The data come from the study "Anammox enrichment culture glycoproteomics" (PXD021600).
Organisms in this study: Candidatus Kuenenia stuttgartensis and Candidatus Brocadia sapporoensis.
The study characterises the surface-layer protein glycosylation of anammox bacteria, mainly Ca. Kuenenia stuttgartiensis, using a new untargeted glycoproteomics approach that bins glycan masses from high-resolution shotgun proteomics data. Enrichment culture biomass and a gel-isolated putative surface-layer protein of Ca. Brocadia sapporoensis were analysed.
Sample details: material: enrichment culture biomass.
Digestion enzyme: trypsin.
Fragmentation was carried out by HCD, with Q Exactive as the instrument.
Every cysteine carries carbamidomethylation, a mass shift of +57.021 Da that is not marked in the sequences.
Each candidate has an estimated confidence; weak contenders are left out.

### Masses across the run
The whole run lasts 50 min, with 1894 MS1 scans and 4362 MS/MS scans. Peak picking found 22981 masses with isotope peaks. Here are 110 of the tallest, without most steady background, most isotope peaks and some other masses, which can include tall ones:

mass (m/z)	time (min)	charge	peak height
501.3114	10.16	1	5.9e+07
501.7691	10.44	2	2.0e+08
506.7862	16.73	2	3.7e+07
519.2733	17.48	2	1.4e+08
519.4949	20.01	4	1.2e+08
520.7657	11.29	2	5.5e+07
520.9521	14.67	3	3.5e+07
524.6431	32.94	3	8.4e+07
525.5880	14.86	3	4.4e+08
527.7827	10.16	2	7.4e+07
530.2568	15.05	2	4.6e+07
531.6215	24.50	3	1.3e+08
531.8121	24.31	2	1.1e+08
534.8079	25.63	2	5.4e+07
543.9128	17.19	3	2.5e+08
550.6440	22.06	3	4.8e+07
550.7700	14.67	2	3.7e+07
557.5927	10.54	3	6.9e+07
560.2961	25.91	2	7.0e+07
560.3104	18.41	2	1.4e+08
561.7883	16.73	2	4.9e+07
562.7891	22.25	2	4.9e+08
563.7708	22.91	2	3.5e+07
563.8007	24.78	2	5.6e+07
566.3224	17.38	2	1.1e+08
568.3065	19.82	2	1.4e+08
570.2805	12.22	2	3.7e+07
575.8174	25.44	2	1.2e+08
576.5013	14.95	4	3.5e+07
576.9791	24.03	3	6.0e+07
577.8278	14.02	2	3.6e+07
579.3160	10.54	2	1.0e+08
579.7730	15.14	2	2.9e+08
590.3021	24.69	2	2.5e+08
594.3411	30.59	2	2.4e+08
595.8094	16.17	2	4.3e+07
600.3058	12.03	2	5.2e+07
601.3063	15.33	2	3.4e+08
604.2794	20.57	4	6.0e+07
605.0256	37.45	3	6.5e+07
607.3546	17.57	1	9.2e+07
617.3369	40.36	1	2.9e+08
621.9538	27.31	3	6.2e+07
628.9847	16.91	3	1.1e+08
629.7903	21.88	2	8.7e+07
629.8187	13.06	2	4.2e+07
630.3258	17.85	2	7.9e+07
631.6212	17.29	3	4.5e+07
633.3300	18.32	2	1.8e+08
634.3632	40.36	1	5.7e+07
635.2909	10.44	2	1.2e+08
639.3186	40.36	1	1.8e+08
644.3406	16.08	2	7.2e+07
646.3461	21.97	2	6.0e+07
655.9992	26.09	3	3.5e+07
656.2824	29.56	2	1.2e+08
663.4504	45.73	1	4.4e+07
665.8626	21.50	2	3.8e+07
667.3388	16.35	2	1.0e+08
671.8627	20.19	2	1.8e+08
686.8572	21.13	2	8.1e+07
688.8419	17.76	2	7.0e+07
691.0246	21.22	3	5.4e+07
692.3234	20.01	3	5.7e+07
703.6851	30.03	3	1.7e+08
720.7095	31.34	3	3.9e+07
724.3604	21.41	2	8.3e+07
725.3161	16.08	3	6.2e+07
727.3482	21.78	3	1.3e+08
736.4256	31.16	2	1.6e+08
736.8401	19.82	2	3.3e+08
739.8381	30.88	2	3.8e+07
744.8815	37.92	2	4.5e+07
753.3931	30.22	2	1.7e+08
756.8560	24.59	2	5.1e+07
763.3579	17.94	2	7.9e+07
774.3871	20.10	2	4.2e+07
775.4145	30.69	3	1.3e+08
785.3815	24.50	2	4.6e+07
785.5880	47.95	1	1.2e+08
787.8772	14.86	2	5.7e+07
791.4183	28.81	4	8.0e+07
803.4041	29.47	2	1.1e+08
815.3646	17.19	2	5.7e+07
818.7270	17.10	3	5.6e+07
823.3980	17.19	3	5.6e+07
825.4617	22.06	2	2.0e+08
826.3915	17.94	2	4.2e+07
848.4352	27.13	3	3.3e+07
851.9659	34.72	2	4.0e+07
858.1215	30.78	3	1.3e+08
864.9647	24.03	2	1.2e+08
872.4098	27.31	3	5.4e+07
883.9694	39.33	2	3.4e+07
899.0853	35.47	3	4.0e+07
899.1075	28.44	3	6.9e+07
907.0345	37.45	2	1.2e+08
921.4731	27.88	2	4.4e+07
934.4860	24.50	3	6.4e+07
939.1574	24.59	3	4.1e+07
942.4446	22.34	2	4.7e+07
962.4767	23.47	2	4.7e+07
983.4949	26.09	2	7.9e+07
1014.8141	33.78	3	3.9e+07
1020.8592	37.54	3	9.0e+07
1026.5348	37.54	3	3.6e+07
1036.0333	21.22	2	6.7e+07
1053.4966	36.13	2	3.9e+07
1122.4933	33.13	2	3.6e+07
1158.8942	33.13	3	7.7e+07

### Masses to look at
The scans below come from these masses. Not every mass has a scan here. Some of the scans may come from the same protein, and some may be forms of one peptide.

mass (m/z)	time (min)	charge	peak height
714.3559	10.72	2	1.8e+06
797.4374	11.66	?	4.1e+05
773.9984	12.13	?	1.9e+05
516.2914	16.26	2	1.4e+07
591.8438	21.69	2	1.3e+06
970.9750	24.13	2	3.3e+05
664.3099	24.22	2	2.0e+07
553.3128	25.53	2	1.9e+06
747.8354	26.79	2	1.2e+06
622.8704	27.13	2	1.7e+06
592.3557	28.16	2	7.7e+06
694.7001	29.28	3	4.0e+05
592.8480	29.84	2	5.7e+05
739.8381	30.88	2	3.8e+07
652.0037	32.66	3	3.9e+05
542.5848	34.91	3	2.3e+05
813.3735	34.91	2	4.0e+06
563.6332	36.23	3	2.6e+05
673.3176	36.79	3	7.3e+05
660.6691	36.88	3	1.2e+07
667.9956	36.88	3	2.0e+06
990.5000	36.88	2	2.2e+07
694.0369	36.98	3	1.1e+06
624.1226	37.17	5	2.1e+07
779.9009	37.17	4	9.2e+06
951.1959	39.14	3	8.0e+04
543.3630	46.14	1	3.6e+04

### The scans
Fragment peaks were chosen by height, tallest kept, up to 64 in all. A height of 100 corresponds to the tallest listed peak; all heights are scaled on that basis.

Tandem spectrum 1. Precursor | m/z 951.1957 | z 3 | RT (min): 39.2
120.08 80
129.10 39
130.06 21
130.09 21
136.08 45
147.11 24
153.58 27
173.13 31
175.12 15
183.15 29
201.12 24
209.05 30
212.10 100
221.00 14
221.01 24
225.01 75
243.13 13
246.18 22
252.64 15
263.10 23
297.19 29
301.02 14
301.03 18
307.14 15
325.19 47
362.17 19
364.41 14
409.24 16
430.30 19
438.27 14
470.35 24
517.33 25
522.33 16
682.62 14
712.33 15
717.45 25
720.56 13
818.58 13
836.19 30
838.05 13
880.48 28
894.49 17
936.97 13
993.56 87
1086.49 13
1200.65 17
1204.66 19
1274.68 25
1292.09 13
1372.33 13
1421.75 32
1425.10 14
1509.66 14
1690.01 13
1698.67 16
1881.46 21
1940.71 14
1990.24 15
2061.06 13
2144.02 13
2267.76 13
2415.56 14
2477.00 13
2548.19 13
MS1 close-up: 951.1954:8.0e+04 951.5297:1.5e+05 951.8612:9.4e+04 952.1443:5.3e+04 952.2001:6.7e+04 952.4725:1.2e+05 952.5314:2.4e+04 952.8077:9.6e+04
Ion assignments: 147.11 = y1 | 246.18 = y2 | 430.30 = y4 | 517.33 = y5 | 717.45 = y7 | 1274.68 = y12 | 1421.75 = y13 | 409.24 = b4 | 522.33 = b5 | 894.49 = b9 | 993.56 = b10 | 1204.66 = b12 | 129.10 = y1-H2O | 130.09 = y1-NH3 | 183.15 = a2 | 325.19 = internal PNI | 438.27 = internal PNIL | 120.08 = F immonium
Possible sequences:
1) IPPTISLDGVPNILFGEEELSISALVK: 90%
Source protein: Putative C-terminal processing peptidase (KsCSTR_16960, Q1Q204, Kuenenia stuttgartiensis)

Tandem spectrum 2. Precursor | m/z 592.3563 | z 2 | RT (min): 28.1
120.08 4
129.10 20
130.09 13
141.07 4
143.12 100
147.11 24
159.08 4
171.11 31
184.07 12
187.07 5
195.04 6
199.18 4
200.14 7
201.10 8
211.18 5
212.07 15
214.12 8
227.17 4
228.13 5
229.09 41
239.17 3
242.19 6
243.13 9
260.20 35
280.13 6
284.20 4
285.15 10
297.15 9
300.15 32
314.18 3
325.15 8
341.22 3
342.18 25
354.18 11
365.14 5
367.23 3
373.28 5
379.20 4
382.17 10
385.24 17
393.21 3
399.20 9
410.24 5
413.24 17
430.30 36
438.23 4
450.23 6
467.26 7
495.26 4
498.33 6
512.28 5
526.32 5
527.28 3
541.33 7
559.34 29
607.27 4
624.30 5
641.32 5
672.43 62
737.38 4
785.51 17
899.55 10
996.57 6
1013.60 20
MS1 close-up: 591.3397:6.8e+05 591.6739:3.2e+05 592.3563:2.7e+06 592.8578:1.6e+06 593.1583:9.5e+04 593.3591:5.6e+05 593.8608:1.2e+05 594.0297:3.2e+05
Ion assignments: 147.11 = y1 | 260.20 = y2 | 373.28 = y3 | 430.30 = y4 | 559.34 = y5 | 672.43 = y6 | 785.51 = y7 | 899.55 = y8 | 1013.60 = y9 | 171.11 = b2 | 285.15 = b3 | 399.20 = b4 | 512.28 = b5 | 129.10 = y1-H2O | 130.09 = y1-NH3 | 242.19 = y2-H2O | 541.33 = y5-H2O | 996.57 = y9-NH3 | 382.17 = b4-NH3 | 495.26 = b5-NH3 | 737.38 = b7-NH3 | 143.12 = a2 | 159.08 = internal EG-CO | 187.07 = internal EG | 199.18 = internal IL-CO | 200.14 = internal NI-CO | 201.10 = internal NN-CO | 214.12 = internal VN | 227.17 = internal IL | 228.13 = internal NI | 229.09 = internal NN | 243.13 = internal LE | 284.20 = internal GIL | 300.15 = internal LEG | 341.22 = internal NIL | 342.18 = internal NNI | 413.24 = internal ILEG
Possible sequences:
1) AVNNILEGILK: 99%
Source protein: Cytochrome c (kuste4313, Q1Q4Z1, Kuenenia stuttgartiensis)

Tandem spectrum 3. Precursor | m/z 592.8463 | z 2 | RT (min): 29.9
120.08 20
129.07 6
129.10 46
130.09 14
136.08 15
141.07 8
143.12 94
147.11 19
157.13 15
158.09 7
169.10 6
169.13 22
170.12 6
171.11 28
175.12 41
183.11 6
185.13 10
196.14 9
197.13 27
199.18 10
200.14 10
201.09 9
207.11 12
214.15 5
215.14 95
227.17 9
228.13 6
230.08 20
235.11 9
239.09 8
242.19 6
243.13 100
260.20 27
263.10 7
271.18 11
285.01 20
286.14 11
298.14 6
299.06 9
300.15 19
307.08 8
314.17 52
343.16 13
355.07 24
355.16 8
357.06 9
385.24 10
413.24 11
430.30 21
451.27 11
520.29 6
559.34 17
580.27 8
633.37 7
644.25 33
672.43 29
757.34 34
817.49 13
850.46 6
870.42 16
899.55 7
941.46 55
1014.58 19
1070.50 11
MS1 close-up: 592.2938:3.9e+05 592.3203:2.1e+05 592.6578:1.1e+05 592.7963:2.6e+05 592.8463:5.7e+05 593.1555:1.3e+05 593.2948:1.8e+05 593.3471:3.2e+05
Relative to scan 2, this peptide measures about 0.98 Da heavier. Recurring here: that scan's b2, y1, y2, y4, y5, y6 and y8. Moved by the same mass: scan 2's b3 to 286.14, y9 to 1014.58.
Ion assignments: 147.11 = y1 | 260.20 = y2 | 430.30 = y4 | 559.34 = y5 | 672.43 = y6 | 899.55 = y8 | 1014.58 = y9 | 171.11 = b2 | 286.14 = b3 | 129.10 = y1-H2O | 130.09 = y1-NH3 | 242.19 = y2-H2O | 143.12 = a2 | 300.15 = internal LEG | 343.16 = internal N[Deamidated]NI | 413.24 = internal ILEG
Possible sequences:
1) AVN[Deamidated]NILEGILK: 99%
Source protein: Cytochrome c (kuste4313, Q1Q4Z1, Kuenenia stuttgartiensis)

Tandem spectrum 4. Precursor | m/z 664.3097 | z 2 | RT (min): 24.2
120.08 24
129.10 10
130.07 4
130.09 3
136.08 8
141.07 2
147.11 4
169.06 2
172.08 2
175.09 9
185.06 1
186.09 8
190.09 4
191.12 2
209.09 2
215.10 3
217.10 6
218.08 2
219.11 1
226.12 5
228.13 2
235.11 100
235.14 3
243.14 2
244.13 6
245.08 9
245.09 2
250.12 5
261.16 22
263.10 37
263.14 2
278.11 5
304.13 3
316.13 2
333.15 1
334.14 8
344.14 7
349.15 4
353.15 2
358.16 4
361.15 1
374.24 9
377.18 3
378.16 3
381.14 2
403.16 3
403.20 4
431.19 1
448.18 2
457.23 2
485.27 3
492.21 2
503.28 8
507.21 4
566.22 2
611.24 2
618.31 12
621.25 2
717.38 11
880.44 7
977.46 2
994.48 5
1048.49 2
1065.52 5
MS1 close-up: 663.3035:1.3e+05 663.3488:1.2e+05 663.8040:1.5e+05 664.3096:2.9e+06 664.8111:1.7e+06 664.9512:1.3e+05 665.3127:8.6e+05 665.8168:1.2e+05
Ion assignments: 147.11 = y1 | 261.16 = y2 | 374.24 = y3 | 503.28 = y4 | 618.31 = y5 | 717.38 = y6 | 880.44 = y7 | 994.48 = y8 | 1065.52 = y9 | 263.10 = b2 | 334.14 = b3 | 448.18 = b4 | 611.24 = b5 | 129.10 = y1-H2O | 130.09 = y1-NH3 | 243.14 = y2-H2O | 244.13 = y2-NH3 | 485.27 = y4-H2O | 977.46 = y8-NH3 | 1048.49 = y9-NH3 | 245.09 = b2-H2O | 316.13 = b3-H2O | 235.11 = a2 | 186.09 = internal AN | 191.12 = internal FA-CO | 215.10 = internal VD | 219.11 = internal FA | 228.13 = internal IN | 235.14 = internal YV-CO | 245.08 = internal DE | 250.12 = internal NY-CO | 263.14 = internal YV | 278.11 = internal NY | 333.15 = internal FAN | 344.14 = internal VDE | 349.15 = internal ANY | 358.16 = internal DEI | 377.18 = internal NYV | 378.16 = internal YVD | 457.23 = internal VDEI | 492.21 = internal NYVD | 507.21 = internal YVDE | 120.08 = F immonium | 136.08 = Y immonium
Possible sequences:
1) DFANYVDEINK: 99%
Source protein: Cytochrome c (kuste4313, Q1Q4Z1, Kuenenia stuttgartiensis)

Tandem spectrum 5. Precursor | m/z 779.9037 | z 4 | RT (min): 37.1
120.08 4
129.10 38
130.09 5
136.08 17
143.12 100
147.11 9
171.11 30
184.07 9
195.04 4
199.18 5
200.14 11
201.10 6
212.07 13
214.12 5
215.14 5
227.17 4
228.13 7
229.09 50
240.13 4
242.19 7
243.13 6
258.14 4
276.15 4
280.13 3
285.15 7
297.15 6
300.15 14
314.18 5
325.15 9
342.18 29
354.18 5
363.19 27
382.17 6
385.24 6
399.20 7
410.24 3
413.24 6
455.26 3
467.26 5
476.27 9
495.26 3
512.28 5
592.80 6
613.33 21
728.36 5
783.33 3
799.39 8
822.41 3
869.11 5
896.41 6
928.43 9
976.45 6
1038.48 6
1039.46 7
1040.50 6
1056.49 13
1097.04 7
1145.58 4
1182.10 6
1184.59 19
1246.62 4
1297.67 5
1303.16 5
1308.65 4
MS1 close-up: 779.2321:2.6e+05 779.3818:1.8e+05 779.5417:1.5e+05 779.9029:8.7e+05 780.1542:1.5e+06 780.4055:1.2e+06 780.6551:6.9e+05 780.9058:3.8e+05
Compared with scan 2, this peptide measures about 1932.89 Da heavier. Shared peaks include scan 2's b2, b3, b4, b5 and y1.
Ion assignments: 147.11 = y1 | 276.15 = y2 | 363.19 = y3 | 476.27 = y4 | 613.33 = y5 | 728.36 = y6 | 799.39 = y7 | 928.43 = y8 | 1056.49 = y9 | 1184.59 = y10 | 592.80 = y10++ | 1297.67 = y11 | 976.45 = y16++ | 1040.50 = y17++ | 1097.04 = y18++ | 1182.10 = y20++ | 1246.62 = y21++ | 1303.16 = y22++ | 869.11 = y22+++ | 171.11 = b2 | 285.15 = b3 | 399.20 = b4 | 512.28 = b5 | 129.10 = y1-H2O | 130.09 = y1-NH3 | 258.14 = y2-H2O | 1038.48 = y9-H2O | 1039.46 = y9-NH3 | 382.17 = b4-NH3 | 495.26 = b5-NH3 | 143.12 = a2 | 199.18 = internal IL-CO | 200.14 = internal NI-CO | 201.10 = internal NN-CO | 214.12 = internal VN | 215.14 = internal LE-CO | 227.17 = internal IL | 228.13 = internal NI | 229.09 = internal NN | 242.19 = internal LK | 243.13 = internal LE | 300.15 = internal LEG | 342.18 = internal NNI | 413.24 = internal ILEG | 455.26 = internal NNIL | 120.08 = F immonium | 136.08 = Y immonium
Possible sequences:
1) AVNNILEGILKDDFNYIKQEADHISEK: 99%
Source protein: Cytochrome c (kuste4313, Q1Q4Z1, Kuenenia stuttgartiensis)

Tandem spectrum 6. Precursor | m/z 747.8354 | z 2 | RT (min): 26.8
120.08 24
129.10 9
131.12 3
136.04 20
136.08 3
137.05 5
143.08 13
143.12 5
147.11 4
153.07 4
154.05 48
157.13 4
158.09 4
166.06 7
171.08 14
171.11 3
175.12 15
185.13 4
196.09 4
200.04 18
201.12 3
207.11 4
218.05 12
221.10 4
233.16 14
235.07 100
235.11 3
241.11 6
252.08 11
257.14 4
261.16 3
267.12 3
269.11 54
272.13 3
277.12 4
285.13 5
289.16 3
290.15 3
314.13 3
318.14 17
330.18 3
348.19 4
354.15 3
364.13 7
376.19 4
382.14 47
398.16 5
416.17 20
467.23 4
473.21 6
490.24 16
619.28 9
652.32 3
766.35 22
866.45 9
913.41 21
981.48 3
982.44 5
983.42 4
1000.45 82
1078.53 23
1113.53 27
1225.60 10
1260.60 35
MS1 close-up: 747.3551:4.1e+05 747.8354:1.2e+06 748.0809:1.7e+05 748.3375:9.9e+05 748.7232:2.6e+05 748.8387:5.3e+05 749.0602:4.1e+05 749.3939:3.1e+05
Ion assignments: 175.12 = y1 | 289.16 = y2 | 376.19 = y3 | 490.24 = y4 | 619.28 = y5 | 766.35 = y6 | 913.41 = y7 | 1000.45 = y8 | 1113.53 = y9 | 1260.60 = y10 | 235.07 = b2 | 382.14 = b3 | 158.09 = y1-NH3 | 272.13 = y2-NH3 | 473.21 = y4-NH3 | 982.44 = y8-H2O | 983.42 = y8-NH3 | 171.08 = b2-CH4SO | 318.14 = b3-CH4SO | 364.13 = b3-H2O | 354.15 = a3 | 201.12 = internal IS | 207.11 = internal SF-CO | 233.16 = internal FI-CO | 235.11 = internal SF | 261.16 = internal FI | 277.12 = internal FE | 330.18 = internal FIS-H2O | 348.19 = internal FIS | 120.08 = F immonium
Possible sequences:
1) SM[Oxidation]FISFFENSNR: 99%
Source protein: Cytochrome c (kuste4313, Q1Q4Z1, Kuenenia stuttgartiensis)

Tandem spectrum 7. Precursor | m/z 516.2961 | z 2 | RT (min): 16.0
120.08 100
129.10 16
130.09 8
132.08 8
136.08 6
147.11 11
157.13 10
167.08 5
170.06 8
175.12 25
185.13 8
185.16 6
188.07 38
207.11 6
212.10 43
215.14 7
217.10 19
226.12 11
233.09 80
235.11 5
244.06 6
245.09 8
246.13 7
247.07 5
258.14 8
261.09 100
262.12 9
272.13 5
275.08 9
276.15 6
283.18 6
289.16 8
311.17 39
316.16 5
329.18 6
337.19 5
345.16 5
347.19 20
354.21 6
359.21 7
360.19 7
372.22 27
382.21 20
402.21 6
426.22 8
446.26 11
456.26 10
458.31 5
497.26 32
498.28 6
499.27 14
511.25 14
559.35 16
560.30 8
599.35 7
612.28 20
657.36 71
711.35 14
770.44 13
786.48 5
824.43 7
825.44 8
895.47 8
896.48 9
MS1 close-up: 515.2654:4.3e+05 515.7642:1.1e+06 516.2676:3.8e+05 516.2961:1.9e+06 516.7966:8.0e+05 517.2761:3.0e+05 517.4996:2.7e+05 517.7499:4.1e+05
Ion assignments: 147.11 = y1 | 372.22 = y3 | 599.35 = y6 | 235.11 = b2 | 129.10 = y1-H2O | 130.09 = y1-NH3 | 258.14 = y2-NH3 | 354.21 = y3-H2O | 217.10 = b2-H2O | 316.16 = b3-H2O | 207.11 = a2 | 120.08 = F immonium
Possible sequences:
1) FSVVAGVPQK: 70%
Source protein: Putative C-terminal processing peptidase (KsCSTR_16960, Q1Q204, Kuenenia stuttgartiensis), if the peptide is right

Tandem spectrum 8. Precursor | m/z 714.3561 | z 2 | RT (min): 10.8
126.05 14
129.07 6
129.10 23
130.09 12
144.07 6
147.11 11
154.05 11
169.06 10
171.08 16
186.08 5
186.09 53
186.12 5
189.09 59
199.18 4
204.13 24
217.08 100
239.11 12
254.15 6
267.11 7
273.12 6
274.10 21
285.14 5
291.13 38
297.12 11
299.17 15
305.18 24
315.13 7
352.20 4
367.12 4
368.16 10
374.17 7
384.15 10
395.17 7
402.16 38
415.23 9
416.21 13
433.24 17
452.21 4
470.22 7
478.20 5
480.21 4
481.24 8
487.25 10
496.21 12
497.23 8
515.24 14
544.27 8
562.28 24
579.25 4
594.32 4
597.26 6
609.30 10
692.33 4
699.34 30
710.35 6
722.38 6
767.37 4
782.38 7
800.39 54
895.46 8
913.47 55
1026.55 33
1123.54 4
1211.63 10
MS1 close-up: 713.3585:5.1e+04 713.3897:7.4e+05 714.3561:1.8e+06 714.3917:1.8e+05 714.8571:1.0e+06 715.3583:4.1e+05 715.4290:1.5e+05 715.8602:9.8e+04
Ion assignments: 147.11 = y1 | 204.13 = y2 | 305.18 = y3 | 433.24 = y4 | 562.28 = y5 | 699.34 = y6 | 800.39 = y7 | 913.47 = y8 | 1026.55 = y9 | 1211.63 = y11 | 217.08 = b2 | 274.10 = b3 | 402.16 = b4 | 515.24 = b5 | 1123.54 = b10 | 129.10 = y1-H2O | 130.09 = y1-NH3 | 186.12 = y2-H2O | 415.23 = y4-H2O | 416.21 = y4-NH3 | 544.27 = y5-H2O | 782.38 = y7-H2O | 895.46 = y8-H2O | 384.15 = b4-H2O | 497.23 = b5-H2O | 189.09 = a2 | 374.17 = a4 | 487.25 = a5 | 186.09 = internal GQ | 239.11 = internal TH | 267.11 = internal HE | 297.12 = internal EGQ-H2O | 299.17 = internal GQI | 315.13 = internal EGQ | 352.20 = internal ITH | 368.16 = internal THE | 395.17 = internal HEQ | 481.24 = internal ITHE | 496.21 = internal THEQ
Possible sequences:
1) SEGQIITHEQTGK: 99%
Source protein: Cytochrome c (kuste4313, Q1Q4Z1, Kuenenia stuttgartiensis)

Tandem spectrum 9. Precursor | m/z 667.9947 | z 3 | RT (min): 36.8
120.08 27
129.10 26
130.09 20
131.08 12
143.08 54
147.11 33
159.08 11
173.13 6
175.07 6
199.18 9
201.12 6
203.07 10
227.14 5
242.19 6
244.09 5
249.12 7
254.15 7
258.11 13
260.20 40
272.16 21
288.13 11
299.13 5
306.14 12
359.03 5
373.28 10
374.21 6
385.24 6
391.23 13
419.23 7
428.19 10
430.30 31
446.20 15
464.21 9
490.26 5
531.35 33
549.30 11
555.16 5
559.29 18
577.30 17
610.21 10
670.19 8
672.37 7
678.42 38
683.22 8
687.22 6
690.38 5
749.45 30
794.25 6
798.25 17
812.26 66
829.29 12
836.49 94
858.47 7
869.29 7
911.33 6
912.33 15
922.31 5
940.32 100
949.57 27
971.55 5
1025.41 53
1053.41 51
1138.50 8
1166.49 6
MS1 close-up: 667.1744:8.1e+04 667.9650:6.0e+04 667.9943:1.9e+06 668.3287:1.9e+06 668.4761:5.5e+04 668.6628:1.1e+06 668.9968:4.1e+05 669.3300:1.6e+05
Ion assignments: 147.11 = y1 | 260.20 = y2 | 373.28 = y3 | 430.30 = y4 | 531.35 = y5 | 678.42 = y6 | 749.45 = y7 | 836.49 = y8 | 949.57 = y9 | 143.08 = b2 | 258.11 = b3 | 610.21 = b6 | 812.26 = b8 | 940.32 = b9 | 1053.41 = b10 | 1166.49 = b11 | 129.10 = y1-H2O | 130.09 = y1-NH3 | 242.19 = y2-H2O | 794.25 = b8-H2O | 922.31 = b9-H2O | 912.33 = a9 | 1025.41 = a10 | 1138.50 = a11 | 131.08 = internal SA-CO | 159.08 = internal SA | 173.13 = internal LS-CO | 175.07 = internal DS-CO | 201.12 = internal LS | 203.07 = internal DS | 244.09 = internal DQ | 249.12 = internal FT | 254.15 = internal LSA-H2O | 272.16 = internal LSA | 288.13 = internal SAF-H2O | 306.14 = internal SAF | 385.24 = internal LLSA | 419.23 = internal LSAF | 120.08 = F immonium
Possible sequences:
1) AADSQDSDQLLSAFTGLLK plus a sodium ion in place of a proton (+21.982 Da), site not determined: 90%
Source protein: Cytochrome c (kuste4313, Q1Q4Z1, Kuenenia stuttgartiensis)

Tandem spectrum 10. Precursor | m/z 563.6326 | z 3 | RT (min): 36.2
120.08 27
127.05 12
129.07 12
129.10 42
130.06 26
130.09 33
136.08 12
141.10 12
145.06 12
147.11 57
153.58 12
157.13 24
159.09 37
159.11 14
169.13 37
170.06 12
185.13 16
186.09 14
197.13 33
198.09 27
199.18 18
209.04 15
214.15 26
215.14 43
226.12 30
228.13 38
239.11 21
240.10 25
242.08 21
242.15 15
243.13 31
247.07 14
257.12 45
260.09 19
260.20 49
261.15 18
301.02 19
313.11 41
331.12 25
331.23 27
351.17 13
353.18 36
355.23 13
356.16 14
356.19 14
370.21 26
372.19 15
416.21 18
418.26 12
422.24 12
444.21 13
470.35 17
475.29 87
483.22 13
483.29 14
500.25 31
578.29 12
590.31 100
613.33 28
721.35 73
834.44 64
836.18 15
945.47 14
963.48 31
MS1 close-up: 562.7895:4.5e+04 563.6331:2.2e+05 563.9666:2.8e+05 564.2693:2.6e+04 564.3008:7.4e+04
Ion assignments: 147.11 = y1 | 260.20 = y2 | 331.23 = y3 | 418.26 = y4 | 475.29 = y5 | 590.31 = y6 | 721.35 = y7 | 834.44 = y8 | 963.48 = y9 | 145.06 = b2 | 372.19 = b4 | 500.25 = b5 | 613.33 = b6 | 129.10 = y1-H2O | 130.09 = y1-NH3 | 945.47 = y9-H2O | 127.05 = b2-H2O | 226.12 = b3-H2O | 483.22 = b5-NH3 | 157.13 = internal AL-CO | 185.13 = internal AL | 214.15 = internal QL-CO | 215.14 = internal IE-CO | 228.13 = internal VQ | 242.08 = internal DGS-H2O | 242.15 = internal QL | 243.13 = internal IE | 247.07 = internal MD | 257.12 = internal QQ | 260.09 = internal DGS | 331.12 = internal DGSA | 355.23 = internal QLI | 356.19 = internal VQQ | 370.21 = internal QQL | 483.29 = internal QQLI
Possible sequences:
1) GSVQQLIELMDGSALK: 99%
Source protein: Putative C-terminal processing peptidase (KsCSTR_16960, Q1Q204, Kuenenia stuttgartiensis)

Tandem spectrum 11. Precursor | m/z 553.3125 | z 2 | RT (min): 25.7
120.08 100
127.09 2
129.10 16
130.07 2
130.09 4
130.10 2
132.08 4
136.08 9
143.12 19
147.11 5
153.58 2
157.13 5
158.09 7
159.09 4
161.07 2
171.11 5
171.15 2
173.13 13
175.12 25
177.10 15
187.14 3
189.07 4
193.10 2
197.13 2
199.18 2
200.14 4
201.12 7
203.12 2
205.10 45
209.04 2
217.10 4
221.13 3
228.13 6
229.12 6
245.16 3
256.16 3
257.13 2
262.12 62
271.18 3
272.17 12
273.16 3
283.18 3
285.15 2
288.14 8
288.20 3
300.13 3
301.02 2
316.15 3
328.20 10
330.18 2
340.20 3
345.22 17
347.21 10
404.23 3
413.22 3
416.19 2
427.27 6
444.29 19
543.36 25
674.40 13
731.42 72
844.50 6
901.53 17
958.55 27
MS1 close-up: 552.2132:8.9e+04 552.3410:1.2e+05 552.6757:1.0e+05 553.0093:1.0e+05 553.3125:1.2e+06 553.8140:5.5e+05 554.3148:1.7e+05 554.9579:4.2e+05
Ion assignments: 175.12 = y1 | 288.20 = y2 | 345.22 = y3 | 444.29 = y4 | 543.36 = y5 | 674.40 = y6 | 731.42 = y7 | 844.50 = y8 | 901.53 = y9 | 958.55 = y10 | 205.10 = b2 | 262.12 = b3 | 158.09 = y1-NH3 | 271.18 = y2-NH3 | 328.20 = y3-NH3 | 427.27 = y4-NH3 | 177.10 = a2 | 143.12 = internal GL-CO | 161.07 = internal GM-CO | 171.11 = internal GL | 189.07 = internal GM | 228.13 = internal GGL | 256.16 = internal VVG | 285.15 = internal GGLG | 288.14 = internal GMV | 120.08 = F immonium
Possible sequences:
1) FGGLGMVVGIR: 90%
2) FGGLGMVVGLR: 10%
Source protein: Putative C-terminal processing peptidase (KsCSTR_16960, Q1Q204, Kuenenia stuttgartiensis)

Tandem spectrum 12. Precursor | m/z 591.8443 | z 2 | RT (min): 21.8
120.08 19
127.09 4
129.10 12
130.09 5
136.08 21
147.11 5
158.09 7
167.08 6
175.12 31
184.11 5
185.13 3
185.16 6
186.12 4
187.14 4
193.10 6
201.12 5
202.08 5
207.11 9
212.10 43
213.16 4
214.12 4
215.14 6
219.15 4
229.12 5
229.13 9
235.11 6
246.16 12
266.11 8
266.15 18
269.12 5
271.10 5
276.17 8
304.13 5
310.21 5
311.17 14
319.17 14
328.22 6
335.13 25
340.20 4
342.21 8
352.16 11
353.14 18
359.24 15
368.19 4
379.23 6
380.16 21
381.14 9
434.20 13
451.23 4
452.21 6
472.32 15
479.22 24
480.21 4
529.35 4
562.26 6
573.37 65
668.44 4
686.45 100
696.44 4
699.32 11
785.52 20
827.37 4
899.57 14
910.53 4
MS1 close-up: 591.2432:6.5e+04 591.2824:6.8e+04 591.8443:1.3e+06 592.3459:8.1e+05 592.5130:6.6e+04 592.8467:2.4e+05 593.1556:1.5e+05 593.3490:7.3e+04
Ion assignments: 175.12 = y1 | 246.16 = y2 | 359.24 = y3 | 472.32 = y4 | 573.37 = y5 | 686.45 = y6 | 785.52 = y7 | 899.57 = y8 | 158.09 = y1-NH3 | 229.13 = y2-NH3 | 342.21 = y3-NH3 | 668.44 = y6-H2O | 266.11 = b3-H2O | 380.16 = b4-H2O | 381.14 = b4-NH3 | 479.22 = b5-H2O | 480.21 = b5-NH3 | 184.11 = internal PN-CO | 185.13 = internal IA | 185.16 = internal VI-CO | 186.12 = internal NV-CO | 187.14 = internal IT-CO | 212.10 = internal PN | 213.16 = internal VI | 214.12 = internal NV | 215.14 = internal IT | 269.12 = internal GPN | 310.21 = internal ITI-H2O | 311.17 = internal PNV | 328.22 = internal ITI | 368.19 = internal GPNV
Possible sequences:
1) EGPNVITIIAR: 99%
Source protein: Putative C-terminal processing peptidase (KsCSTR_16960, Q1Q204, Kuenenia stuttgartiensis)

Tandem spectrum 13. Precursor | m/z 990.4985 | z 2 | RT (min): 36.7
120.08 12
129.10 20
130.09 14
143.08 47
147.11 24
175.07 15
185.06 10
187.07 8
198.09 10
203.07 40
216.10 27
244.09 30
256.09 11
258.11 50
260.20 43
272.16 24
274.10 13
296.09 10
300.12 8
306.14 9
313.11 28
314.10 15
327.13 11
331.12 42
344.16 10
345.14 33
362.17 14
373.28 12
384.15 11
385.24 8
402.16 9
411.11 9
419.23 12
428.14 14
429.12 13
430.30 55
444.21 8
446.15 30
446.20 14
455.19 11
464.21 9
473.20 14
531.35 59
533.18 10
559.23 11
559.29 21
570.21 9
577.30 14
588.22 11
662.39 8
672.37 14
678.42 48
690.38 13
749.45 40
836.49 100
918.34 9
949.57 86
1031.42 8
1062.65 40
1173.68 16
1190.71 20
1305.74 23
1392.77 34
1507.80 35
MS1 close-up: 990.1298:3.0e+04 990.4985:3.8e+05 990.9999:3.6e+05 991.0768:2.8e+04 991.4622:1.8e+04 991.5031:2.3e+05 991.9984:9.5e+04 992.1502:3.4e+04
Against scan 9, this peptide measures about 21.98 Da lighter. The peaks in common include scan 9's y2, y3, y4, y5, y6, y7, y8 and y9. Shifted by that mass: scan 9's b6 to 588.22, b9 to 918.34, b10 to 1031.42.
Ion assignments: 147.11 = y1 | 260.20 = y2 | 373.28 = y3 | 430.30 = y4 | 531.35 = y5 | 678.42 = y6 | 749.45 = y7 | 836.49 = y8 | 949.57 = y9 | 1062.65 = y10 | 1190.71 = y11 | 1305.74 = y12 | 1392.77 = y13 | 1507.80 = y14 | 143.08 = b2 | 258.11 = b3 | 345.14 = b4 | 473.20 = b5 | 588.22 = b6 | 918.34 = b9 | 1031.42 = b10 | 129.10 = y1-H2O | 130.09 = y1-NH3 | 1173.68 = y11-NH3 | 327.13 = b4-H2O | 455.19 = b5-H2O | 570.21 = b6-H2O | 175.07 = internal DS-CO | 185.06 = internal DS-H2O | 187.07 = internal AD | 198.09 = internal SQ-H2O | 203.07 = internal DS | 216.10 = internal SQ | 244.09 = internal QD | 256.09 = internal ADS-H2O | 272.16 = internal LSA | 274.10 = internal ADS | 306.14 = internal SAF | 313.11 = internal DSQ-H2O | 331.12 = internal DSQ | 385.24 = internal LLSA | 402.16 = internal ADSQ | 419.23 = internal LSAF | 444.21 = internal SDQL | 446.15 = internal DSQD | 120.08 = F immonium
Possible sequences:
1) AADSQDSDQLLSAFTGLLK: 99%
Source protein: Cytochrome c (kuste4313, Q1Q4Z1, Kuenenia stuttgartiensis)

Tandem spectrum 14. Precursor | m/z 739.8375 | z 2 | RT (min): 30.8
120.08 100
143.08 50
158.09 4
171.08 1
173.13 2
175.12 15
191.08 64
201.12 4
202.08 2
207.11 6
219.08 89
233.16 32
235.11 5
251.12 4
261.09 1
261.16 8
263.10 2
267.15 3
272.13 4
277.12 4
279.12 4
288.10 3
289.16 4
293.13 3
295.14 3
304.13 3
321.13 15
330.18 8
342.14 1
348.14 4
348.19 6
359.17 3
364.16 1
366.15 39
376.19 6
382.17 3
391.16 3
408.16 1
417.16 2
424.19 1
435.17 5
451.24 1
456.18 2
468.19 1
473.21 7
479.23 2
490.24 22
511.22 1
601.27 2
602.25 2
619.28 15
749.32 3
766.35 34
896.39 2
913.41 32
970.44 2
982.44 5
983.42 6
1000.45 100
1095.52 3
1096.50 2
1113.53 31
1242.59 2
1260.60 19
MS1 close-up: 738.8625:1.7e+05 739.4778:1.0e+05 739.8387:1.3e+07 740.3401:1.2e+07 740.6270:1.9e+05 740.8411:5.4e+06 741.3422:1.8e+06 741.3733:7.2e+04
Relative to scan 6, the neutral mass is about 16.00 Da lighter. Recurring here: scan 6's y3, y4, y5, y6, y7, y8, y9 and y10. Moved by the same mass: scan 6's b2 to 219.08, b3 to 366.15.
Ion assignments: 175.12 = y1 | 289.16 = y2 | 376.19 = y3 | 490.24 = y4 | 619.28 = y5 | 766.35 = y6 | 913.41 = y7 | 1000.45 = y8 | 1113.53 = y9 | 1260.60 = y10 | 219.08 = b2 | 366.15 = b3 | 479.23 = b4 | 158.09 = y1-NH3 | 272.13 = y2-NH3 | 359.17 = y3-NH3 | 473.21 = y4-NH3 | 601.27 = y5-H2O | 602.25 = y5-NH3 | 749.32 = y6-NH3 | 896.39 = y7-NH3 | 982.44 = y8-H2O | 983.42 = y8-NH3 | 1095.52 = y9-H2O | 1096.50 = y9-NH3 | 1242.59 = y10-H2O | 348.14 = b3-H2O | 191.08 = a2 | 451.24 = a4 | 173.13 = internal IS-CO | 201.12 = internal IS | 202.08 = internal NS | 207.11 = internal SF-CO | 233.16 = internal FI-CO | 235.11 = internal SF | 251.12 = internal MF-CO | 261.16 = internal FI | 267.15 = internal FF-CO | 277.12 = internal FE | 279.12 = internal MF | 295.14 = internal FF | 330.18 = internal FIS-H2O | 348.19 = internal FIS | 364.16 = internal SFF-H2O | 382.17 = internal SFF | 391.16 = internal FEN | 424.19 = internal FFE | 511.22 = internal SFFE | 120.08 = F immonium
Possible sequences:
1) SMFISFFENSNR: 99%
Source protein: Cytochrome c (kuste4313, Q1Q4Z1, Kuenenia stuttgartiensis)

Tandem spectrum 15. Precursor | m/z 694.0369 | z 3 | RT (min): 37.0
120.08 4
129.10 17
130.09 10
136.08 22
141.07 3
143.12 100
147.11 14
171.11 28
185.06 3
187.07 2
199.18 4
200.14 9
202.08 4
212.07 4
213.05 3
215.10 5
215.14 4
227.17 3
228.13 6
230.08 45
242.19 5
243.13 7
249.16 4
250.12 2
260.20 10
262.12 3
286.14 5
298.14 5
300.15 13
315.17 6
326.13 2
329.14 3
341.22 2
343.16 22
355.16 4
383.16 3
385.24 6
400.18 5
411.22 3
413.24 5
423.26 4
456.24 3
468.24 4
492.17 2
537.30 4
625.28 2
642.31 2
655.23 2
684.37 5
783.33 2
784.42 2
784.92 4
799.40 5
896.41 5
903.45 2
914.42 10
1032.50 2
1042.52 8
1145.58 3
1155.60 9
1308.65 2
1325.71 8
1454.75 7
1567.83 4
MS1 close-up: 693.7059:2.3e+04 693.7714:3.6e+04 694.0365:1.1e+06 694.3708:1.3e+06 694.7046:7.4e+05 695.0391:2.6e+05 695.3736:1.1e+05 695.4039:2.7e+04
Relative to scan 3, this peptide measures about 895.41 Da heavier. Recurring here: that scan's b2, b3, y1 and y2. Moved by the same mass: scan 3's y4 to 1325.71 (y11 here), y5 to 1454.75 (y12 here), y6 to 1567.83 (y13 here).
Ion assignments: 147.11 = y1 | 260.20 = y2 | 423.26 = y3 | 537.30 = y4 | 684.37 = y5 | 799.40 = y6 | 914.42 = y7 | 1042.52 = y8 | 1155.60 = y9 | 1325.71 = y11 | 1454.75 = y12 | 1567.83 = y13 | 784.42 = y13++ | 171.11 = b2 | 286.14 = b3 | 400.18 = b4 | 129.10 = y1-H2O | 130.09 = y1-NH3 | 242.19 = y2-H2O | 896.41 = y7-H2O | 383.16 = b4-NH3 | 143.12 = a2 | 187.07 = internal EG | 199.18 = internal IL-CO | 200.14 = internal NI-CO | 202.08 = internal N[Deamidated]N-CO | 215.10 = internal VN[Deamidated] | 215.14 = internal LE-CO | 227.17 = internal IL | 228.13 = internal NI | 230.08 = internal N[Deamidated]N | 243.13 = internal LE | 262.12 = internal FN | 300.15 = internal LEG | 329.14 = internal VN[Deamidated]N | 341.22 = internal NIL | 343.16 = internal N[Deamidated]NI | 413.24 = internal ILEG | 456.24 = internal N[Deamidated]NIL | 492.17 = internal DDFN | 120.08 = F immonium | 136.08 = Y immonium | 784.92 = y13++ M+1
Possible sequences:
1) AVN[Deamidated]NILEGILKDDFNYIK: 90%
2) AVNN[Deamidated]ILEGILKDDFNYIK: 5%
Source protein: Cytochrome c (kuste4313, Q1Q4Z1, Kuenenia stuttgartiensis)

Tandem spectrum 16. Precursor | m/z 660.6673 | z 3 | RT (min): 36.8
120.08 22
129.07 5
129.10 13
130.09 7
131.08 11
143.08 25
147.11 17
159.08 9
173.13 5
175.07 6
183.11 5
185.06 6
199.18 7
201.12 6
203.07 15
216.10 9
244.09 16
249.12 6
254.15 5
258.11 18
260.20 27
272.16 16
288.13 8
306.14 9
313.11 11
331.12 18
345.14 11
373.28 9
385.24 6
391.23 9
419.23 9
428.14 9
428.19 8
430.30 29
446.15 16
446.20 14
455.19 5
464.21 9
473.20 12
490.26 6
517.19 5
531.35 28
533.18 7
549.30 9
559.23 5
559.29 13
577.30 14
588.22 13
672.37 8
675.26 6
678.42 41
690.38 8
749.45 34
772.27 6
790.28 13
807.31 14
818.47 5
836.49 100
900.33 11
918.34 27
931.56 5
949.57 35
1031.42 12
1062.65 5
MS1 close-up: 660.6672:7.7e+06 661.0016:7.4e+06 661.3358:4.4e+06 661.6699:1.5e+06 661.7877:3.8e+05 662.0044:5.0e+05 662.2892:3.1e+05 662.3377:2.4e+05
The same neutral mass as scan 13, at another charge and at about the same time. Recurring here: that scan's y3, y4, y5, y6, y7, y8, y9 and y10.
Ion assignments: 147.11 = y1 | 260.20 = y2 | 373.28 = y3 | 430.30 = y4 | 531.35 = y5 | 678.42 = y6 | 749.45 = y7 | 836.49 = y8 | 949.57 = y9 | 1062.65 = y10 | 143.08 = b2 | 258.11 = b3 | 345.14 = b4 | 473.20 = b5 | 588.22 = b6 | 675.26 = b7 | 790.28 = b8 | 918.34 = b9 | 1031.42 = b10 | 129.10 = y1-H2O | 130.09 = y1-NH3 | 818.47 = y8-H2O | 931.56 = y9-H2O | 455.19 = b5-H2O | 772.27 = b8-H2O | 900.33 = b9-H2O | 131.08 = internal SA-CO | 159.08 = internal SA | 173.13 = internal LS-CO | 175.07 = internal DS-CO | 183.11 = internal LS-H2O | 185.06 = internal DS-H2O | 201.12 = internal LS | 203.07 = internal DS | 216.10 = internal SQ | 244.09 = internal QD | 249.12 = internal FT | 254.15 = internal LSA-H2O | 272.16 = internal LSA | 288.13 = internal SAF-H2O | 306.14 = internal SAF | 313.11 = internal DSQ-H2O | 331.12 = internal DSQ | 385.24 = internal LLSA | 419.23 = internal LSAF | 446.15 = internal DSQD | 120.08 = F immonium
Possible sequences:
1) AADSQDSDQLLSAFTGLLK: 99%
Source protein: Cytochrome c (kuste4313, Q1Q4Z1, Kuenenia stuttgartiensis)

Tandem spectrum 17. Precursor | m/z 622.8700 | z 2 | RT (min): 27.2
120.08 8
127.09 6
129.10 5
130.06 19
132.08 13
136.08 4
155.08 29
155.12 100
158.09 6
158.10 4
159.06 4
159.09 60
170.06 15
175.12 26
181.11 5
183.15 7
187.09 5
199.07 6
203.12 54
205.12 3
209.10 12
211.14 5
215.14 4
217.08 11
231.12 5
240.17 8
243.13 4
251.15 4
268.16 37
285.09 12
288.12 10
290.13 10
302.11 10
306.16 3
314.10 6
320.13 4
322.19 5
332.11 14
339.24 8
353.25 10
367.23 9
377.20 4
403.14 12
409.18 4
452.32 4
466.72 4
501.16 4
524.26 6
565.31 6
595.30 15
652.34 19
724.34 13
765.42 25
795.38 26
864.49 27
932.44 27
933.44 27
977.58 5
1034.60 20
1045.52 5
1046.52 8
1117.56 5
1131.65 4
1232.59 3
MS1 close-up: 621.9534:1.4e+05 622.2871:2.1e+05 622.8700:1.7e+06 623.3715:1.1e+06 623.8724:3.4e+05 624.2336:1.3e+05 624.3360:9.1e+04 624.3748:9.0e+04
Ion assignments: 175.12 = y1 | 565.31 = y4 | 652.34 = y5 | 765.42 = y6 | 864.49 = y7 | 977.58 = y8 | 1034.60 = y9 | 1131.65 = y10 | 211.14 = b2 | 268.16 = b3 | 158.09 = y1-NH3 | 183.15 = a2 | 240.17 = a3 | 367.23 = internal PGIV | 136.08 = Y immonium
Possible sequences:
1) LPGIVLSYINR: 99%
Source protein: Putative C-terminal processing peptidase (KsCSTR_16960, Q1Q204, Kuenenia stuttgartiensis)
Probably mixed in: VMWDTDAIHAEAFAMR [z=3] - 231.12 = b2 | 306.16 = y2 | 377.20 = y3 | 524.26 = y4 | 595.30 = y5 | 724.34 = y6 | 795.38 = y7 | 932.44 = y8 | 1045.52 = y9

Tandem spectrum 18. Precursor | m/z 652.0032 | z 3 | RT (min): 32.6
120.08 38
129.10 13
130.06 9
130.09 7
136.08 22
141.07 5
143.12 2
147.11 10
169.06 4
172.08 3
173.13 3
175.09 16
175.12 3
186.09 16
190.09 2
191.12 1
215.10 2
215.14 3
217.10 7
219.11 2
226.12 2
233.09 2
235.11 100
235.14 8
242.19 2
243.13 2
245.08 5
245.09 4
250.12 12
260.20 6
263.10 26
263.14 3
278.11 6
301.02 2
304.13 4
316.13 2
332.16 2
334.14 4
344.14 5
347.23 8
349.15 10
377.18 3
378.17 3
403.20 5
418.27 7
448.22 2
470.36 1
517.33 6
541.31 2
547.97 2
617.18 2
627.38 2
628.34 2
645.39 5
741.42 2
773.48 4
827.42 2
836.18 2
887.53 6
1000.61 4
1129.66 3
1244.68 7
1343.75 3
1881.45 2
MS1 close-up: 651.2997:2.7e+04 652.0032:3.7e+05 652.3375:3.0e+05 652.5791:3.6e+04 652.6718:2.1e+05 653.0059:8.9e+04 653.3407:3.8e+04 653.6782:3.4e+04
Against scan 4, this peptide measures about 626.38 Da heavier. Recurring here: scan 4's b2, b3 and y1. Moved by the same mass: that scan's y2 to 887.53 (y8 here), y3 to 1000.61 (y9 here), y4 to 1129.66 (y10 here), y5 to 1244.68 (y11 here), y6 to 1343.75 (y12 here).
Ion assignments: 147.11 = y1 | 260.20 = y2 | 347.23 = y3 | 418.27 = y4 | 517.33 = y5 | 645.39 = y6 | 773.48 = y7 | 887.53 = y8 | 1000.61 = y9 | 1129.66 = y10 | 1244.68 = y11 | 1343.75 = y12 | 263.10 = b2 | 334.14 = b3 | 129.10 = y1-H2O | 130.09 = y1-NH3 | 242.19 = y2-H2O | 627.38 = y6-H2O | 245.09 = b2-H2O | 316.13 = b3-H2O | 235.11 = a2 | 186.09 = internal AN | 191.12 = internal FA-CO | 215.10 = internal VD | 215.14 = internal EI-CO | 219.11 = internal FA | 235.14 = internal YV-CO | 243.13 = internal EI | 245.08 = internal DE | 250.12 = internal NY-CO | 263.14 = internal YV | 278.11 = internal NY | 344.14 = internal VDE | 349.15 = internal ANY | 377.18 = internal NYV | 378.17 = internal YVD | 448.22 = internal ANYV | 120.08 = F immonium | 136.08 = Y immonium
Possible sequences:
1) DFANYVDEINKQVASLK: 99%
Source protein: Cytochrome c (kuste4313, Q1Q4Z1, Kuenenia stuttgartiensis)

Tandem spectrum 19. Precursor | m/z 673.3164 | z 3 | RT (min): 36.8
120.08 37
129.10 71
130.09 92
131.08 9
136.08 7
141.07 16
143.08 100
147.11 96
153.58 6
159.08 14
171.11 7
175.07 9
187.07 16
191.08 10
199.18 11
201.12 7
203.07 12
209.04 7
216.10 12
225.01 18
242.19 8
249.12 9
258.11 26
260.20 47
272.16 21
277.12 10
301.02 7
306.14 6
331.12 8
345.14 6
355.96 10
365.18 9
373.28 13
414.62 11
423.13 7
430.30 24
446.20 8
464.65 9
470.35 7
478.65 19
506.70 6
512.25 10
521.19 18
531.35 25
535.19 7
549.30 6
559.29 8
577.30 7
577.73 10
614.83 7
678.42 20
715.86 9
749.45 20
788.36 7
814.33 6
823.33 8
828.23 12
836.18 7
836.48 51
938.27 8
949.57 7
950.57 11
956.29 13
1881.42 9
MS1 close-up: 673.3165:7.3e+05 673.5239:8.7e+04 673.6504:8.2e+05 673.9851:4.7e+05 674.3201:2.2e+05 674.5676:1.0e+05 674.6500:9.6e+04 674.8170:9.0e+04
Compared with scan 13, the neutral mass is about 37.94 Da heavier. Shared peaks include scan 13's y2, y3, y4, y5, y6, y7, y8 and y9. Moved by the same mass: that scan's b9 to 956.29.
Ion assignments: 147.11 = y1 | 260.20 = y2 | 373.28 = y3 | 430.30 = y4 | 531.35 = y5 | 678.42 = y6 | 749.45 = y7 | 836.48 = y8 | 949.57 = y9 | 715.86 = y13++ | 143.08 = b2 | 258.11 = b3 | 345.14 = b4 | 828.23 = b8 | 956.29 = b9 | 129.10 = y1-H2O | 130.09 = y1-NH3 | 242.19 = y2-H2O | 938.27 = b9-H2O | 131.08 = internal SA-CO | 141.07 = internal SA-H2O | 159.08 = internal SA | 171.11 = internal GL | 175.07 = internal DS-CO | 187.07 = internal AD | 201.12 = internal LS | 203.07 = internal DS | 216.10 = internal SQ | 249.12 = internal FT | 272.16 = internal LSA | 306.14 = internal SAF | 331.12 = internal DSQ | 120.08 = F immonium
Possible sequences:
1) AADSQDSDQLLSAFTGLLK with a calcium ion in place of two protons (+37.947 Da); the site is not settled: 90%
Source protein: Cytochrome c (kuste4313, Q1Q4Z1, Kuenenia stuttgartiensis)

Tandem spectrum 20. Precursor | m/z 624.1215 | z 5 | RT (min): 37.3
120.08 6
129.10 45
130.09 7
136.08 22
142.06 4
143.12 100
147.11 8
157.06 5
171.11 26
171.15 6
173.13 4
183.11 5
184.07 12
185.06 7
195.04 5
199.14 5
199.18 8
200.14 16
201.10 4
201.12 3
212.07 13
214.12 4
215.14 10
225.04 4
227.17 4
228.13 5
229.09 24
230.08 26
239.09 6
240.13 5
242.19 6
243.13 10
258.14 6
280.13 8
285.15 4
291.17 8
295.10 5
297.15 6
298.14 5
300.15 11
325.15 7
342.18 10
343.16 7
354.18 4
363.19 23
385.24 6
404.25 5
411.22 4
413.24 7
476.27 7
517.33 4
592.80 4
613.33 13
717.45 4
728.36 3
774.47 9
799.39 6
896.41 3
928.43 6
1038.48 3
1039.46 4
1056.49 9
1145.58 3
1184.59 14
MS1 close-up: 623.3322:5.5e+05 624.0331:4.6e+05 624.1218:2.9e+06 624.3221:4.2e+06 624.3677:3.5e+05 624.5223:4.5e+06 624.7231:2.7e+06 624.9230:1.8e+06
Same neutral mass as scan 5, at another charge and at about the same time. Shared peaks include that scan's y4, y5, y6, y7, y8, y9, y10 and y10++.
Ion assignments: 147.11 = y1 | 363.19 = y3 | 476.27 = y4 | 613.33 = y5 | 728.36 = y6 | 799.39 = y7 | 928.43 = y8 | 1056.49 = y9 | 1184.59 = y10 | 592.80 = y10++ | 171.11 = b2 | 285.15 = b3 | 129.10 = y1-H2O | 130.09 = y1-NH3 | 258.14 = y2-H2O | 1038.48 = y9-H2O | 1039.46 = y9-NH3 | 143.12 = a2 | 173.13 = internal IS-CO | 183.11 = internal IS-H2O | 199.18 = internal IL-CO | 200.14 = internal NI-CO | 201.10 = internal NN-CO | 201.12 = internal IS | 214.12 = internal VN | 215.14 = internal LE-CO | 227.17 = internal IL | 228.13 = internal NI | 229.09 = internal NN | 242.19 = internal LK | 243.13 = internal LE | 300.15 = internal LEG | 342.18 = internal NNI | 413.24 = internal ILEG | 120.08 = F immonium | 136.08 = Y immonium
Possible sequences:
1) AVNNILEGILKDDFNYIKQEADHISEK: 90%
Source protein: Cytochrome c (kuste4313, Q1Q4Z1, Kuenenia stuttgartiensis)

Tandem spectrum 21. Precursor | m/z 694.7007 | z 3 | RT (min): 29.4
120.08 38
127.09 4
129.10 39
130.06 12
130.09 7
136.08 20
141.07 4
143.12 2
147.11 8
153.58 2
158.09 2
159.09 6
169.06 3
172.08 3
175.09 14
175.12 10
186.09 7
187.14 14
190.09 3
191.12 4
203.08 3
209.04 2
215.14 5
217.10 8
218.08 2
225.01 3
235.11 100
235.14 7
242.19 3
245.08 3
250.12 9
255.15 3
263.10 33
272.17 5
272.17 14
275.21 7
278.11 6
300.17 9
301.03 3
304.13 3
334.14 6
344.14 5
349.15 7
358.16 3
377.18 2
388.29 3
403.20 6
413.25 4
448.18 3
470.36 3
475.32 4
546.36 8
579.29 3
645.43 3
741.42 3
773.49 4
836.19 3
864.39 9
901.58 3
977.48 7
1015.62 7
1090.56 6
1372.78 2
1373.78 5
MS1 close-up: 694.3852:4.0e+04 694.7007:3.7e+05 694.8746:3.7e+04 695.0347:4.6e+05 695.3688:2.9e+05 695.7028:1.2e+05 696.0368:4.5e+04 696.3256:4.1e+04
Compared with scan 18, this peptide measures about 128.09 Da heavier. Recurring here: that scan's b2, b3 and y1. Shifted by that mass: scan 18's y2 to 388.29 (y3 here), y3 to 475.32 (y4 here), y4 to 546.36 (y5 here), y5 to 645.43 (y6 here), y6 to 773.49 (y7 here).
Ion assignments: 147.11 = y1 | 275.21 = y2 | 388.29 = y3 | 475.32 = y4 | 546.36 = y5 | 645.43 = y6 | 773.49 = y7 | 901.58 = y8 | 1015.62 = y9 | 1372.78 = y12 | 263.10 = b2 | 334.14 = b3 | 448.18 = b4 | 129.10 = y1-H2O | 130.09 = y1-NH3 | 235.11 = a2 | 158.09 = internal AN-CO | 186.09 = internal AN | 242.19 = internal LK | 245.08 = internal DE | 250.12 = internal NY-CO | 278.11 = internal NY | 344.14 = internal VDE | 349.15 = internal ANY | 358.16 = internal DEI | 377.18 = internal NYV | 120.08 = F immonium | 136.08 = Y immonium
Possible sequences:
1) DFANYVDEINKQVASLKK: 99%
Source protein: Cytochrome c (kuste4313, Q1Q4Z1, Kuenenia stuttgartiensis)

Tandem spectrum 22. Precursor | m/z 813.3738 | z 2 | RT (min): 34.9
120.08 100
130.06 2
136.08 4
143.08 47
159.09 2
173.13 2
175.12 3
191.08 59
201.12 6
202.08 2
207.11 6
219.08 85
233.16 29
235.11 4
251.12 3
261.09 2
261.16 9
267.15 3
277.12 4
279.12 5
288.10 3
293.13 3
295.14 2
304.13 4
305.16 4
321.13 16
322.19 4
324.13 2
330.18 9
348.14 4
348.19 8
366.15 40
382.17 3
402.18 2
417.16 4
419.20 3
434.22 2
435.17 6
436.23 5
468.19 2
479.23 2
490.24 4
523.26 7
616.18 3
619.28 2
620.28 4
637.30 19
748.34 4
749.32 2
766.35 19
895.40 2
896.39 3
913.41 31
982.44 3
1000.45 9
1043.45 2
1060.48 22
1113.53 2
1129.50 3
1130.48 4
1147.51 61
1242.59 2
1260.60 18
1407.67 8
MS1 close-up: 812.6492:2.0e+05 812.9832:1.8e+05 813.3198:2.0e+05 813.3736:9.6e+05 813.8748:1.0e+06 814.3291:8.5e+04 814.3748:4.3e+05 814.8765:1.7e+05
Compared with scan 14, this peptide measures about 147.07 Da heavier. The peaks in common include that scan's b2, b3 and b4. Shifted by that mass: that scan's y1 to 322.19 (y2 here), y2 to 436.23 (y3 here), y3 to 523.26 (y4 here), y4 to 637.30 (y5 here), y5 to 766.35 (y6 here).
Ion assignments: 322.19 = y2 | 436.23 = y3 | 523.26 = y4 | 637.30 = y5 | 766.35 = y6 | 913.41 = y7 | 1060.48 = y8 | 1147.51 = y9 | 1260.60 = y10 | 1407.67 = y11 | 219.08 = b2 | 366.15 = b3 | 479.23 = b4 | 305.16 = y2-NH3 | 419.20 = y3-NH3 | 620.28 = y5-NH3 | 748.34 = y6-H2O | 749.32 = y6-NH3 | 895.40 = y7-H2O | 896.39 = y7-NH3 | 1043.45 = y8-NH3 | 1129.50 = y9-H2O | 1130.48 = y9-NH3 | 1242.59 = y10-H2O | 348.14 = b3-H2O | 191.08 = a2 | 173.13 = internal IS-CO | 201.12 = internal IS | 202.08 = internal NS | 207.11 = internal SF-CO | 233.16 = internal FI-CO | 235.11 = internal SF | 251.12 = internal MF-CO | 261.16 = internal FI | 267.15 = internal FF-CO | 277.12 = internal FE | 279.12 = internal MF | 295.14 = internal FF | 330.18 = internal FIS-H2O | 348.19 = internal FIS | 382.17 = internal SFF | 120.08 = F immonium
Possible sequences:
1) SMFISFFENSNRF: 99%
Source protein: Cytochrome c (kuste4313, Q1Q4Z1, Kuenenia stuttgartiensis)

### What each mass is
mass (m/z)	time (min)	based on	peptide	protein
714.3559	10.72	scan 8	SEGQIITHEQTGK	Cytochrome c (Q1Q4Z1)
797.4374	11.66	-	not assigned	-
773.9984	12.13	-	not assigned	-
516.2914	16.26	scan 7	FSVVAGVPQK (uncertain)	Putative C-terminal processing peptidase (Q1Q204), if the peptide is right
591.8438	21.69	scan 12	EGPNVITIIAR	Putative C-terminal processing peptidase (Q1Q204)
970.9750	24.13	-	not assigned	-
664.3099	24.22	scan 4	DFANYVDEINK	Cytochrome c (Q1Q4Z1)
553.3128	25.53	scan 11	FGGLGMVVGIR	Putative C-terminal processing peptidase (Q1Q204)
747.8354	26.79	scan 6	SM[Oxidation]FISFFENSNR	Cytochrome c (Q1Q4Z1)
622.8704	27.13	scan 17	LPGIVLSYINR	Putative C-terminal processing peptidase (Q1Q204)
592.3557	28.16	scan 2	AVNNILEGILK	Cytochrome c (Q1Q4Z1)
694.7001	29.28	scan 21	DFANYVDEINKQVASLKK	Cytochrome c (Q1Q4Z1)
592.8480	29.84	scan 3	AVN[Deamidated]NILEGILK	Cytochrome c (Q1Q4Z1)
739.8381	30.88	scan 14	SMFISFFENSNR	Cytochrome c (Q1Q4Z1)
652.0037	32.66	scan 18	DFANYVDEINKQVASLK	Cytochrome c (Q1Q4Z1)
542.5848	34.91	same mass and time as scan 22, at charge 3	SMFISFFENSNRF	Cytochrome c (Q1Q4Z1)
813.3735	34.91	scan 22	SMFISFFENSNRF	Cytochrome c (Q1Q4Z1)
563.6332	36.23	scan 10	GSVQQLIELMDGSALK	Putative C-terminal processing peptidase (Q1Q204)
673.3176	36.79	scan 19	AADSQDSDQLLSAFTGLLK with a calcium ion in place of two protons (+37.947 Da) (unlocalised)	Cytochrome c (Q1Q4Z1)
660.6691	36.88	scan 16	AADSQDSDQLLSAFTGLLK	Cytochrome c (Q1Q4Z1)
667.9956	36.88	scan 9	AADSQDSDQLLSAFTGLLK + a sodium ion in place of a proton (+21.982 Da) (site open)	Cytochrome c (Q1Q4Z1)
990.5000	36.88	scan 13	AADSQDSDQLLSAFTGLLK	Cytochrome c (Q1Q4Z1)
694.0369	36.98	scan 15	AVN[Deamidated]NILEGILKDDFNYIK (site uncertain)	Cytochrome c (Q1Q4Z1)
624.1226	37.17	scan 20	AVNNILEGILKDDFNYIKQEADHISEK	Cytochrome c (Q1Q4Z1)
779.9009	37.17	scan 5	AVNNILEGILKDDFNYIKQEADHISEK	Cytochrome c (Q1Q4Z1)
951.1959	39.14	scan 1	IPPTISLDGVPNILFGEEELSISALVK	Putative C-terminal processing peptidase (Q1Q204)
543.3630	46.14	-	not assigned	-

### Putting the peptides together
- Scans 1, 10, 11, 12 and 17: 5 peptides of Putative C-terminal processing peptidase (KsCSTR_16960, Q1Q204, Kuenenia stuttgartiensis). These scans cover residues 53-63, 185-195, 410-425, 911-937 and 980-990 of its 1013 residues. Scan 7 may belong here too.
- Scans 2, 3, 4, 5, 6, 8, 9, 13, 14, 15, 16, 18, 19, 20, 21 and 22: 10 peptides of Cytochrome c (kuste4313, Q1Q4Z1, Kuenenia stuttgartiensis). These scans cover residues 47-59, 77-103, 106-118 and 133-169 of its 181 residues.